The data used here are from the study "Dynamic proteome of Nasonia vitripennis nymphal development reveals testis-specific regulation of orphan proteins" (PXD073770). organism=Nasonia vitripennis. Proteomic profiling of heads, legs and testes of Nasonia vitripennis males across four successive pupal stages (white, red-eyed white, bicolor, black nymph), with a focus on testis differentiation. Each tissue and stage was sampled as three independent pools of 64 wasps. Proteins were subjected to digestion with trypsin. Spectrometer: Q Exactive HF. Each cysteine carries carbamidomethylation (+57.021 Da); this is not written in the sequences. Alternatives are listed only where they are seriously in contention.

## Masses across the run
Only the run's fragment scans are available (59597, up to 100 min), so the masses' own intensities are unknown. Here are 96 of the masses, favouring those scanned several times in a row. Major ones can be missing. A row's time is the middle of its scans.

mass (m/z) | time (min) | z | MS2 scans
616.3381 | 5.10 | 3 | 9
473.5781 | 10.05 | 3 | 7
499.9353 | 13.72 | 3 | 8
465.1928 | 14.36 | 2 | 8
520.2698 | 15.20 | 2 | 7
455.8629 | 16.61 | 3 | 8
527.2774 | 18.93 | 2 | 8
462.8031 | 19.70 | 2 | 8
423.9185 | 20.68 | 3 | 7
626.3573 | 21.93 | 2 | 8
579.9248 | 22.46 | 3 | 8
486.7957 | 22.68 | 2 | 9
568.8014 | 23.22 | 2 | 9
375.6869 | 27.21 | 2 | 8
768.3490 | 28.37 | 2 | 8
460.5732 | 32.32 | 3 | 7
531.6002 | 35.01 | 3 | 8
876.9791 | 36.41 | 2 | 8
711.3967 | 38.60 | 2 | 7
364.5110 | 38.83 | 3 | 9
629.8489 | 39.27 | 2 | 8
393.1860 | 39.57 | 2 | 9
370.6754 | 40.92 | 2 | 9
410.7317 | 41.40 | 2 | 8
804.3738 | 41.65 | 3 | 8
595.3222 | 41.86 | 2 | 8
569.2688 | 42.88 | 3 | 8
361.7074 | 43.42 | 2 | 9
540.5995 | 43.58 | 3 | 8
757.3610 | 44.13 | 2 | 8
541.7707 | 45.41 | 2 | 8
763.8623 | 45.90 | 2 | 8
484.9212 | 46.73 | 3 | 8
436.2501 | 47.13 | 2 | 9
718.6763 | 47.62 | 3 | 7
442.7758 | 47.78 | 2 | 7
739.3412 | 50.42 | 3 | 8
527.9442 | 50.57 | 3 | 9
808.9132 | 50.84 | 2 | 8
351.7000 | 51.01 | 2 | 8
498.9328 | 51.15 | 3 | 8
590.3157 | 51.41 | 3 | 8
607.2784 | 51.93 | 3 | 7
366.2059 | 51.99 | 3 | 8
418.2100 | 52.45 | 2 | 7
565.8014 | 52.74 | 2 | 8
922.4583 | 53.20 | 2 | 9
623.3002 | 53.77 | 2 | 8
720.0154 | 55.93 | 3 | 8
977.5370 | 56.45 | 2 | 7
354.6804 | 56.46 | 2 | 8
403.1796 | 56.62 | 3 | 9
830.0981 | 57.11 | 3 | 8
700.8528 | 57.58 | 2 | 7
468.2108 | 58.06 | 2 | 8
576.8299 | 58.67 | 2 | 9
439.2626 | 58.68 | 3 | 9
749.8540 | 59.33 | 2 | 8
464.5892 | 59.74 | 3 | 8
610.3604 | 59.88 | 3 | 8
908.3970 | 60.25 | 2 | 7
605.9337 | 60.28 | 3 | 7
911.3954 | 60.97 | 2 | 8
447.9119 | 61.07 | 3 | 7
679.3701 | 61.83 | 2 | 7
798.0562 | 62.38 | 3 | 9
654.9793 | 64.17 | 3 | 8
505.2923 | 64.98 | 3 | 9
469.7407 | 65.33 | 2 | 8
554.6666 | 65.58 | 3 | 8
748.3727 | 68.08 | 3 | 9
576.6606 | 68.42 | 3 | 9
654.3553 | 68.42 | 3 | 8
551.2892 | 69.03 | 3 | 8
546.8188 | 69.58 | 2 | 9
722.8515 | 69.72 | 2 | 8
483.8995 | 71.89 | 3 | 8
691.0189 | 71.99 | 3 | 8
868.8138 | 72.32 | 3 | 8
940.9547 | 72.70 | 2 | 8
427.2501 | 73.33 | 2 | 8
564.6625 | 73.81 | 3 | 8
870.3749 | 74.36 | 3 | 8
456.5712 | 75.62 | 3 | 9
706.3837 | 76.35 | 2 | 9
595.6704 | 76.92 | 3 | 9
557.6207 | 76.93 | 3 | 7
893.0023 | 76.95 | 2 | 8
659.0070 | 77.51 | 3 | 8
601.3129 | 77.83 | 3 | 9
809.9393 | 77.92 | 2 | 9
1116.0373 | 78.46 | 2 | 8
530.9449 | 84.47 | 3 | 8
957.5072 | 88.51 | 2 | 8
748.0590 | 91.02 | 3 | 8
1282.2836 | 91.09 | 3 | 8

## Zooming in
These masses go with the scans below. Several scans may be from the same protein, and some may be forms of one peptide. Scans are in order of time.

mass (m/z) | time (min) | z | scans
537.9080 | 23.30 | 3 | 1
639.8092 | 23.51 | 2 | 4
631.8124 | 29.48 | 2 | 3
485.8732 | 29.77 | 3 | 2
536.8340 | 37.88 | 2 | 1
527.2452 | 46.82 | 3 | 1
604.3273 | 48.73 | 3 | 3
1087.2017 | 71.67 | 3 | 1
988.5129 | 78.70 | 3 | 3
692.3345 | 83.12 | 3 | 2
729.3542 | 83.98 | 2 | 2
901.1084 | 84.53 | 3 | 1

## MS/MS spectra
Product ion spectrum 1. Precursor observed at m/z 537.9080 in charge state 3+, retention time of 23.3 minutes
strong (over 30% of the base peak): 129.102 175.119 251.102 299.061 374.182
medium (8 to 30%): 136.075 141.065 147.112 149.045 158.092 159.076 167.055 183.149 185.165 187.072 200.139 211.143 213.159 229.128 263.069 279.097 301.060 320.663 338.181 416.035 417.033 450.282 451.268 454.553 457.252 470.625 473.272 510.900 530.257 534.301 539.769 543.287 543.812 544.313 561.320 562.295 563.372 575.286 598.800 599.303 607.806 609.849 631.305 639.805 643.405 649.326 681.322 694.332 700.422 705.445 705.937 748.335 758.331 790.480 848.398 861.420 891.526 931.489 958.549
Marked peaks:
| m/z | ion |
|---|---|
| 175.119 | y1 |
| 450.282 | y3 |
| 563.372 | y4 |
| 700.422 | y5 |
| 931.489 | y7 |
| 539.769 | y8++ |
| 575.286 | y9++ |
| 639.805 | y10++ |
| 187.072 | b2 |
| 158.092 | y1-NH3 |
| 543.287 | y9-CH4SO++ |
| 607.806 | y10-CH4SO++ |
| 159.076 | a2 |
Ranking:
* ADM(+15.99)EAM(+15.99)CAHLFKR (0.99)

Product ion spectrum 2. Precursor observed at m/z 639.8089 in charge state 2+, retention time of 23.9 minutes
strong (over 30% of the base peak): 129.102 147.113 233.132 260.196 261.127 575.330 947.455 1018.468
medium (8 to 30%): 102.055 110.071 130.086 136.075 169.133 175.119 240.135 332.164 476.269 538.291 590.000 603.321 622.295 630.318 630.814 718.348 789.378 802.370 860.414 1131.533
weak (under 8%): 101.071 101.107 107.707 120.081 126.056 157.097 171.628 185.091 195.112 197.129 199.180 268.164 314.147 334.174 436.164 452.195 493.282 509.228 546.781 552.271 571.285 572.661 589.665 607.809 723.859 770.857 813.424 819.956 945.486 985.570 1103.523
Marked peaks:
| m/z | ion |
|---|---|
| 175.119 | y1 |
| 603.321 | y6 |
| 718.348 | y7 |
| 789.378 | y8 |
| 860.414 | y9 |
| 947.455 | y10 |
| 261.127 | b2 |
| 332.164 | b3 |
| 197.129 | b2-CH4SO |
| 268.164 | b3-CH4SO |
| 233.132 | a2 |
| 607.809 | precursor-CH4SO++ |
| 101.071 | imm Q |
Ranking:
* M(+15.99)LASAADSQVGGR (0.99)

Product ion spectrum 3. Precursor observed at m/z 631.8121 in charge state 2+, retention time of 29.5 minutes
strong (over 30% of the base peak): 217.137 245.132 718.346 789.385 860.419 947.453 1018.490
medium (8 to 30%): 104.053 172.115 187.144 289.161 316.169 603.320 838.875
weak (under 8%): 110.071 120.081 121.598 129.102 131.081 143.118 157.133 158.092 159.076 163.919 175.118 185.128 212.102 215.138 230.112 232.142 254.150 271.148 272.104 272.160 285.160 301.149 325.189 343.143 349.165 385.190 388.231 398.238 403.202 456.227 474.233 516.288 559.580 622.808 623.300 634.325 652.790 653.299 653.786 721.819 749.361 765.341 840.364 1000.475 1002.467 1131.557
Relative to scan 2, this peptide measures about 15.99 Da lighter. Recurring here: scan 2's y1, y6, y7, y8, y9 and y10. Shifted by that mass: scan 2's b2 to 245.132, b3 to 316.169.
Marked peaks:
| m/z | ion |
|---|---|
| 175.118 | y1 |
| 232.142 | y2 |
| 289.161 | y3 |
| 388.231 | y4 |
| 516.288 | y5 |
| 603.320 | y6 |
| 718.346 | y7 |
| 789.385 | y8 |
| 860.419 | y9 |
| 947.453 | y10 |
| 1018.490 | y11 |
| 245.132 | b2 |
| 316.169 | b3 |
| 403.202 | b4 |
| 474.233 | b5 |
| 158.092 | y1-NH3 |
| 1000.475 | y11-H2O |
| 385.190 | b4-H2O |
| 456.227 | b5-H2O |
| 217.137 | a2 |
| 622.808 | precursor-H2O++ |
| 623.300 | precursor-NH3++ |
| 131.081 | internal AS-CO |
| 157.133 | internal LA-CO |
| 159.076 | internal AS |
| 185.128 | internal LA |
| 212.102 | internal ASA-H2O |
| 230.112 | internal ASA |
| 254.150 | internal LAS-H2O |
| 272.160 | internal LAS |
| 301.149 | internal ASAA |
| 104.053 | imm M |
Ranking:
* MLASAADSQVGGR (0.99)

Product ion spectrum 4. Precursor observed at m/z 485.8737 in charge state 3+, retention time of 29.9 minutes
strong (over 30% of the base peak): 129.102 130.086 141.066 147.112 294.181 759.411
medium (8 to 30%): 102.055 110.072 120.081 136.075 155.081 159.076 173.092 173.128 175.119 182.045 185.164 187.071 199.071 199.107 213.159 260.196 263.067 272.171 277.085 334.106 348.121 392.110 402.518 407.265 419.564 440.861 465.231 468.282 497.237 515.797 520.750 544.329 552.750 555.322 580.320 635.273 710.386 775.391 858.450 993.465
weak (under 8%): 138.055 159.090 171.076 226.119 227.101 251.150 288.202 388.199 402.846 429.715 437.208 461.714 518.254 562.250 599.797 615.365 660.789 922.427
Compared with scan 1, this peptide measures about 156.10 Da lighter. Shared peaks include scan 1's b2. Shifted by that mass, divided by the ion's charge: scan 1's y3 to 294.181 (y2 here), y4 to 407.265 (y3 here), y5 to 544.329 (y4 here), y7 to 775.391 (y6 here), y8++ to 461.714 (y7++ here).
Marked peaks:
| m/z | ion |
|---|---|
| 147.112 | y1 |
| 294.181 | y2 |
| 407.265 | y3 |
| 544.329 | y4 |
| 615.365 | y5 |
| 775.391 | y6 |
| 388.199 | y6++ |
| 922.427 | y7 |
| 461.714 | y7++ |
| 993.465 | y8 |
| 497.237 | y8++ |
| 635.273 | y10++ |
| 187.071 | b2 |
| 334.106 | b3 |
| 129.102 | y1-H2O |
| 130.086 | y1-NH3 |
| 429.715 | y7-CH4SO++ |
| 552.750 | y9-H2O++ |
| 159.076 | a2 |
| 348.121 | internal M(+15.99)EA |
| 392.110 | internal DM(+15.99)E |
| 102.055 | imm E |
| 110.072 | imm H |
| 120.081 | imm F |
Ranking:
* ADM(+15.99)EAM(+15.99)CAHLFK (0.99)

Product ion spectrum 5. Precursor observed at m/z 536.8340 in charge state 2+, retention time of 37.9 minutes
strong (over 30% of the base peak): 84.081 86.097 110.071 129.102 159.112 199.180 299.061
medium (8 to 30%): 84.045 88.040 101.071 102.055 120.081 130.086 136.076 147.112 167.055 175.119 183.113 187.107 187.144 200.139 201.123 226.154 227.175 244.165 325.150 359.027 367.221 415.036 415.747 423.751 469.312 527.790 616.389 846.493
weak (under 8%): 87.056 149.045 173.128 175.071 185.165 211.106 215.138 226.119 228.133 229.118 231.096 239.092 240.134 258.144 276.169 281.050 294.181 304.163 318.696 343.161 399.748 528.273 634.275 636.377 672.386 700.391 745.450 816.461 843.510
Marked peaks:
| m/z | ion |
|---|---|
| 147.112 | y1 |
| 745.450 | y6 |
| 846.493 | y7 |
| 423.751 | y7++ |
| 227.175 | b2 |
| 129.102 | y1-H2O |
| 130.086 | y1-NH3 |
| 199.180 | a2 |
| 84.045 | imm E-H2O |
| 84.081 | imm K-NH3 |
| 86.097 | imm L/I |
| 102.055 | imm E |
Ranking:
* LLTEVEKLK (0.90)

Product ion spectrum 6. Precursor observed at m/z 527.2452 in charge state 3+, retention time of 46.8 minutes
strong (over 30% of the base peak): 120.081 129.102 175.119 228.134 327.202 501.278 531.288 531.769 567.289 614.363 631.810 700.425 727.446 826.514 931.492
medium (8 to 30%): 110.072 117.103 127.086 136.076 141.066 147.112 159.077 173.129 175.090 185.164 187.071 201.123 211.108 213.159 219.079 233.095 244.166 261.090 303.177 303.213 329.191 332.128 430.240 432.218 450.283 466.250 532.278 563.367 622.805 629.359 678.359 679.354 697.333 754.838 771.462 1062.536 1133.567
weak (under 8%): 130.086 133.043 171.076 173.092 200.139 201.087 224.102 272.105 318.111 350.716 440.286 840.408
Compared with scan 1, this peptide measures about 31.99 Da lighter. Recurring here: that scan's b2, y1, y3, y4, y5 and y7.
Marked peaks:
| m/z | ion |
|---|---|
| 175.119 | y1 |
| 303.213 | y2 |
| 450.283 | y3 |
| 563.367 | y4 |
| 700.425 | y5 |
| 350.716 | y5++ |
| 771.462 | y6 |
| 931.492 | y7 |
| 466.250 | y7++ |
| 1062.536 | y8 |
| 531.769 | y8++ |
| 1133.567 | y9 |
| 567.289 | y9++ |
| 631.810 | y10++ |
| 697.333 | y11++ |
| 754.838 | y12++ |
| 187.071 | b2 |
| 318.111 | b3 |
| 622.805 | y10-H2O++ |
| 159.077 | a2 |
| 332.128 | internal MEA |
| 110.072 | imm H |
| 120.081 | imm F |
| 133.043 | imm C(cam) |
Ranking:
* ADMEAMCAHLFKR (0.99)
Looks chimeric with: VQVIIATPGR, 2+, precursor 527.32. Ions: b2 228.134, b3 327.202, y3 329.191, y4 430.240, b4 440.286, y5 501.278, y6 614.363, y7 727.446, y8 826.514

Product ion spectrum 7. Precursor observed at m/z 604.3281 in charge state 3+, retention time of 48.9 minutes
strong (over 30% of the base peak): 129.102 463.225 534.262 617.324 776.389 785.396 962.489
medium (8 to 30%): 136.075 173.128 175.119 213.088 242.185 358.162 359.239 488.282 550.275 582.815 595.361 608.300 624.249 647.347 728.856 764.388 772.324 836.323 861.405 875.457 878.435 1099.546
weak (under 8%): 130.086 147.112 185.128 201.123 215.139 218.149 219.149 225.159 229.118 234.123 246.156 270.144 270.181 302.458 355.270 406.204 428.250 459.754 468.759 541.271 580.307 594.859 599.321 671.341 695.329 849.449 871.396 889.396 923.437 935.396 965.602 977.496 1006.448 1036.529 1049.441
Marked peaks:
| m/z | ion |
|---|---|
| 175.119 | y1 |
| 406.204 | y4 |
| 463.225 | y5 |
| 534.262 | y6 |
| 647.347 | y7 |
| 776.389 | y8 |
| 875.457 | y9 |
| 962.489 | y10 |
| 1099.546 | y11 |
| 550.275 | y11++ |
| 671.341 | y13++ |
| 728.856 | y14++ |
| 785.396 | y15++ |
| 849.449 | y16++ |
| 242.185 | b2 |
| 355.270 | b3 |
| 468.759 | b8++ |
| 582.815 | b10++ |
| 541.271 | y11-H2O++ |
| 225.159 | b2-NH3 |
| 459.754 | b8-H2O++ |
| 185.128 | internal LA |
| 201.123 | internal LD-CO |
| 229.118 | internal LD |
| 358.162 | internal LDE |
Ranking:
* LKLDEIHSVELAGGSSR (0.99)
Looks chimeric with: KM(+15.99)NM(+15.99)SPDVNFEELAR, 3+, precursor 604.95. Ions: y2 246.156, y3 359.239, y4 488.282, y5 617.324, b5 624.249, y6 764.388, b7 836.323, y7 878.435, b8 935.396, b9 1049.441

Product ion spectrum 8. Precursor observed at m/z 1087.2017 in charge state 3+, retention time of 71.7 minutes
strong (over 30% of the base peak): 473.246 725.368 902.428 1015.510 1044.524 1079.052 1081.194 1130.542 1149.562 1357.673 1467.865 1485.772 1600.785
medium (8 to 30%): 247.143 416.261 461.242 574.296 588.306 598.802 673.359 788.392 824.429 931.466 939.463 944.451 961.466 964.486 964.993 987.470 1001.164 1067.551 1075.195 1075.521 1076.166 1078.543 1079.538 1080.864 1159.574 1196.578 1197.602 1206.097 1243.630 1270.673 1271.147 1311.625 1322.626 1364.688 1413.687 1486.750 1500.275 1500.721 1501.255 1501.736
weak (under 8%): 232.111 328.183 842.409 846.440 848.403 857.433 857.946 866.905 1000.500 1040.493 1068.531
Marked peaks:
| m/z | ion |
|---|---|
| 416.261 | y3 |
| 588.306 | y5 |
| 725.368 | y6 |
| 824.429 | y7 |
| 939.463 | y8 |
| 1067.551 | y9 |
| 1196.578 | y10 |
| 598.802 | y10++ |
| 1311.625 | y11 |
| 987.470 | y16++ |
| 1149.562 | y19++ |
| 1206.097 | y20++ |
| 1000.500 | y26+++ |
| 848.403 | b8 |
| 961.466 | b9 |
| 1197.602 | y20-NH3++ |
| 944.451 | b9-NH3 |
| 232.111 | a2 |
| 1080.864 | precursor-H2O+++ |
| 1081.194 | precursor-NH3+++ |
Ranking:
* QMSANSTKLPINIECFIDEKDVHGDLQR isolated at M+1 (0.90)

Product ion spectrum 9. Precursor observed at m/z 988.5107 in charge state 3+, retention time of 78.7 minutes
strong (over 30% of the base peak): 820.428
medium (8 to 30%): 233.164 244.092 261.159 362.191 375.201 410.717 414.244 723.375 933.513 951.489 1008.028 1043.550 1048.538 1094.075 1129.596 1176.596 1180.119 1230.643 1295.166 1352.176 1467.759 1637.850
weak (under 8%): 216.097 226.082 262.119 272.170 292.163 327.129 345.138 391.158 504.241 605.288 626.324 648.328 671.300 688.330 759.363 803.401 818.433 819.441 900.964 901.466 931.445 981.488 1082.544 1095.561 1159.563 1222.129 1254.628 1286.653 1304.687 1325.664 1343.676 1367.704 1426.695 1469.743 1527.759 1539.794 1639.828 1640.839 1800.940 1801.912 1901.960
Marked peaks:
| m/z | ion |
|---|---|
| 272.170 | y2 |
| 414.244 | y4 |
| 626.324 | y6 |
| 723.375 | y7 |
| 362.191 | y7++ |
| 820.428 | y8 |
| 410.717 | y8++ |
| 933.513 | y9 |
| 1048.538 | y10 |
| 1176.596 | y11 |
| 1304.687 | y12 |
| 1467.759 | y13 |
| 1637.850 | y15 |
| 819.441 | y15++ |
| 1800.940 | y16 |
| 900.964 | y16++ |
| 1901.960 | y17 |
| 951.489 | y17++ |
| 1008.028 | y18++ |
| 1043.550 | y19++ |
| 1094.075 | y20++ |
| 1129.596 | y21++ |
| 1180.119 | y22++ |
| 1230.643 | y23++ |
| 1295.166 | y24++ |
| 1352.176 | y25++ |
| 261.159 | b2 |
| 375.201 | b3 |
| 504.241 | b4 |
| 605.288 | b5 |
| 803.401 | y8-NH3 |
| 1159.563 | y11-NH3 |
| 1222.129 | y23-NH3++ |
| 1286.653 | y24-NH3++ |
| 1343.676 | y25-NH3++ |
| 688.330 | b6-H2O |
| 759.363 | b7-H2O |
| 931.445 | b9-H2O |
| 233.164 | a2 |
| 216.097 | internal NE-CO |
| 226.082 | internal NE-H2O |
| 244.092 | internal NE |
| 262.119 | internal FN |
| 292.163 | internal YK |
| 327.129 | internal NET-H2O |
| 345.138 | internal NET |
| 391.158 | internal FNE |
| 901.466 | y16++ 13C |
Ranking:
* LFNETTATALTYGIYKQDLPPPDAAPR (0.99)

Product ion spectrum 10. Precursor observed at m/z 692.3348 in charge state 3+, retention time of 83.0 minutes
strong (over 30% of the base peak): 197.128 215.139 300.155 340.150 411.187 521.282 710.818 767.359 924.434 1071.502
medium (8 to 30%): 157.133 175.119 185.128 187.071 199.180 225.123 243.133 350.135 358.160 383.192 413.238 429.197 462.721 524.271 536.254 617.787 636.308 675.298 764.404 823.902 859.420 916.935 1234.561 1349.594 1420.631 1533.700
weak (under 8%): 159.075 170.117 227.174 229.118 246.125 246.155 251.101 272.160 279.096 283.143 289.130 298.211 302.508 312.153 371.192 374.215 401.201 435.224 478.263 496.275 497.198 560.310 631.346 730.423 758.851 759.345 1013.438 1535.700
Marked peaks:
| m/z | ion |
|---|---|
| 175.119 | y1 |
| 246.155 | y2 |
| 374.215 | y3 |
| 521.282 | y4 |
| 636.308 | y5 |
| 764.404 | y6 |
| 924.434 | y7 |
| 462.721 | y7++ |
| 1071.502 | y8 |
| 536.254 | y8++ |
| 1234.561 | y9 |
| 617.787 | y9++ |
| 1349.594 | y10 |
| 675.298 | y10++ |
| 1420.631 | y11 |
| 710.818 | y11++ |
| 1533.700 | y12 |
| 767.359 | y12++ |
| 823.902 | y13++ |
| 859.420 | y14++ |
| 916.935 | y15++ |
| 243.133 | b2 |
| 358.160 | b3 |
| 429.197 | b4 |
| 758.851 | y12-NH3++ |
| 225.123 | b2-H2O |
| 340.150 | b3-H2O |
| 411.187 | b4-H2O |
| 524.271 | b5-H2O |
| 215.139 | a2 |
| 401.201 | a4 |
| 157.133 | internal AI-CO |
| 159.075 | internal DA-CO |
| 185.128 | internal AI |
| 187.071 | internal DA |
| 199.180 | internal IL-CO |
| 227.174 | internal IL |
| 229.118 | internal ID |
| 251.101 | internal DY-CO |
| 279.096 | internal DY |
| 289.130 | internal CK |
| 298.211 | internal AIL |
| 300.155 | internal IDA |
| 350.135 | internal ADY |
| 413.238 | internal IDAI |
Ranking:
* EIDAILADYFCKDFQAR (0.99)

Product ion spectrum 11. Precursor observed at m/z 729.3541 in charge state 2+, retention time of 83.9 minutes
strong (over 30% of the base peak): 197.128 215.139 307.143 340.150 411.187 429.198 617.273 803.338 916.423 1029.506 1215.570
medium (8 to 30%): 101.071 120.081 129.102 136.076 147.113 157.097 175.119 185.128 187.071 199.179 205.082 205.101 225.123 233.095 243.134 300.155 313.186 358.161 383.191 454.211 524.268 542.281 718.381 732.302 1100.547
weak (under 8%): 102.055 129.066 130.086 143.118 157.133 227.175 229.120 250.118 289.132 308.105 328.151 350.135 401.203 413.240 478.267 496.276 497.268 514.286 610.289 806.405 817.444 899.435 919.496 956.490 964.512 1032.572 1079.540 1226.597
Compared with scan 10, the neutral mass is about 617.29 Da lighter. The peaks in common include scan 10's b2, b3 and b4. Moved by the same mass: that scan's y6 to 147.113 (y1 here), y7 to 307.143 (y2 here), y8 to 454.211 (y3 here), y9 to 617.273 (y4 here), y10 to 732.302 (y5 here).
Marked peaks:
| m/z | ion |
|---|---|
| 147.113 | y1 |
| 307.143 | y2 |
| 454.211 | y3 |
| 617.273 | y4 |
| 732.302 | y5 |
| 803.338 | y6 |
| 916.423 | y7 |
| 1029.506 | y8 |
| 1100.547 | y9 |
| 1215.570 | y10 |
| 243.134 | b2 |
| 358.161 | b3 |
| 429.198 | b4 |
| 542.281 | b5 |
| 129.102 | y1-H2O |
| 130.086 | y1-NH3 |
| 289.132 | y2-H2O |
| 225.123 | b2-H2O |
| 340.150 | b3-H2O |
| 411.187 | b4-H2O |
| 524.268 | b5-H2O |
| 102.055 | a1 |
| 215.139 | a2 |
| 401.203 | a4 |
| 514.286 | a5 |
| 157.133 | internal AI-CO |
| 185.128 | internal AI |
| 187.071 | internal DA |
| 199.179 | internal IL-CO |
| 227.175 | internal IL |
| 229.120 | internal ID |
| 300.155 | internal IDA |
| 308.105 | internal FC |
| 350.135 | internal ADY |
| 413.240 | internal IDAI |
| 120.081 | imm F |
| 136.076 | imm Y |
Ranking:
* EIDAILADYFCK (0.99)
Looks chimeric with: TMFDFVPTEMIK, 2+, precursor 729.85. Ions: b2 233.095, y6 718.381, y7 817.444, y8 964.512, y9 1079.540

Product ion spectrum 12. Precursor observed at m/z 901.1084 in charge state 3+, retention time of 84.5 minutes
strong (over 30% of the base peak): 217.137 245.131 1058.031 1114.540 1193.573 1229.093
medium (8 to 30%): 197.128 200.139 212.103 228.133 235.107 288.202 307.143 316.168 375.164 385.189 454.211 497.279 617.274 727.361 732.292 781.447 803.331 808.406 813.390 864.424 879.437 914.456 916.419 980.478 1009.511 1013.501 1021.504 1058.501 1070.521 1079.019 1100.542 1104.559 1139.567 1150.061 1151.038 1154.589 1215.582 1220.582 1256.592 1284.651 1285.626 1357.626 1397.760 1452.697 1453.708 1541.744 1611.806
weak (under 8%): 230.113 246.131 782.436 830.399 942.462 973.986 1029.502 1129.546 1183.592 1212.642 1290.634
Against scan 11, this peptide measures about 1243.61 Da heavier. Recurring here: scan 11's y3, y4, y5, y6, y7, y8, y9 and y10.
Marked peaks:
| m/z | ion |
|---|---|
| 307.143 | y2 |
| 454.211 | y3 |
| 617.274 | y4 |
| 732.292 | y5 |
| 803.331 | y6 |
| 916.419 | y7 |
| 1029.502 | y8 |
| 1100.542 | y9 |
| 1215.582 | y10 |
| 864.424 | y15++ |
| 1021.504 | y18++ |
| 1079.019 | y19++ |
| 1114.540 | y20++ |
| 1150.061 | y21++ |
| 1193.573 | y22++ |
| 1229.093 | y23++ |
| 1285.626 | y24++ |
| 245.131 | b2 |
| 316.168 | b3 |
| 1070.521 | y19-NH3++ |
| 1220.582 | y23-NH3++ |
| 385.189 | b4-H2O |
| 217.137 | a2 |
| 200.139 | internal QV-CO |
| 212.103 | internal ASA-H2O |
| 228.133 | internal QV |
| 230.113 | internal ASA |
Ranking:
* MLASAADSQVGGREIDAILADYFCK (0.90)

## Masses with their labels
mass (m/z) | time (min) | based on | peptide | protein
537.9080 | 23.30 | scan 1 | ADM(+15.99)EAM(+15.99)CAHLFKR | 97 kDa heat shock protein (A0A7M7H8Q3)
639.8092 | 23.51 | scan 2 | M(+15.99)LASAADSQVGGR | 97 kDa heat shock protein (A0A7M7H8Q3)
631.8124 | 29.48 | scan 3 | MLASAADSQVGGR | 97 kDa heat shock protein (A0A7M7H8Q3)
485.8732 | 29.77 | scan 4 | ADM(+15.99)EAM(+15.99)CAHLFK | 97 kDa heat shock protein (A0A7M7H8Q3)
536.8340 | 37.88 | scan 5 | LLTEVEKLK | 97 kDa heat shock protein (A0A7M7H8Q3)
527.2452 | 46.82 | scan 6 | ADMEAMCAHLFKR | 97 kDa heat shock protein (A0A7M7H8Q3)
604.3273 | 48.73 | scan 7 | LKLDEIHSVELAGGSSR | 97 kDa heat shock protein (A0A7M7H8Q3)
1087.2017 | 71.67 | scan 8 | QMSANSTKLPINIECFIDEKDVHGDLQR isolated at M+1 | 97 kDa heat shock protein (A0A7M7H8Q3)
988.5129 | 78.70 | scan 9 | LFNETTATALTYGIYKQDLPPPDAAPR | 97 kDa heat shock protein (A0A7M7H8Q3)
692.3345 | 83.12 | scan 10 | EIDAILADYFCKDFQAR | 97 kDa heat shock protein (A0A7M7H8Q3)
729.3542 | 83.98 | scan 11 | EIDAILADYFCK | 97 kDa heat shock protein (A0A7M7H8Q3)
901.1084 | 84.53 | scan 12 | MLASAADSQVGGREIDAILADYFCK | 97 kDa heat shock protein (A0A7M7H8Q3)

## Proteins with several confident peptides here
- Scans 1, 2, 3, 4, 5, 6, 7, 8, 9, 10, 11 and 12: 10 peptides of 97 kDa heat shock protein (A0A7M7H8Q3). These scans cover residues 173-199, 225-254, 269-277, 279-319 and 333-349 of its 859 residues.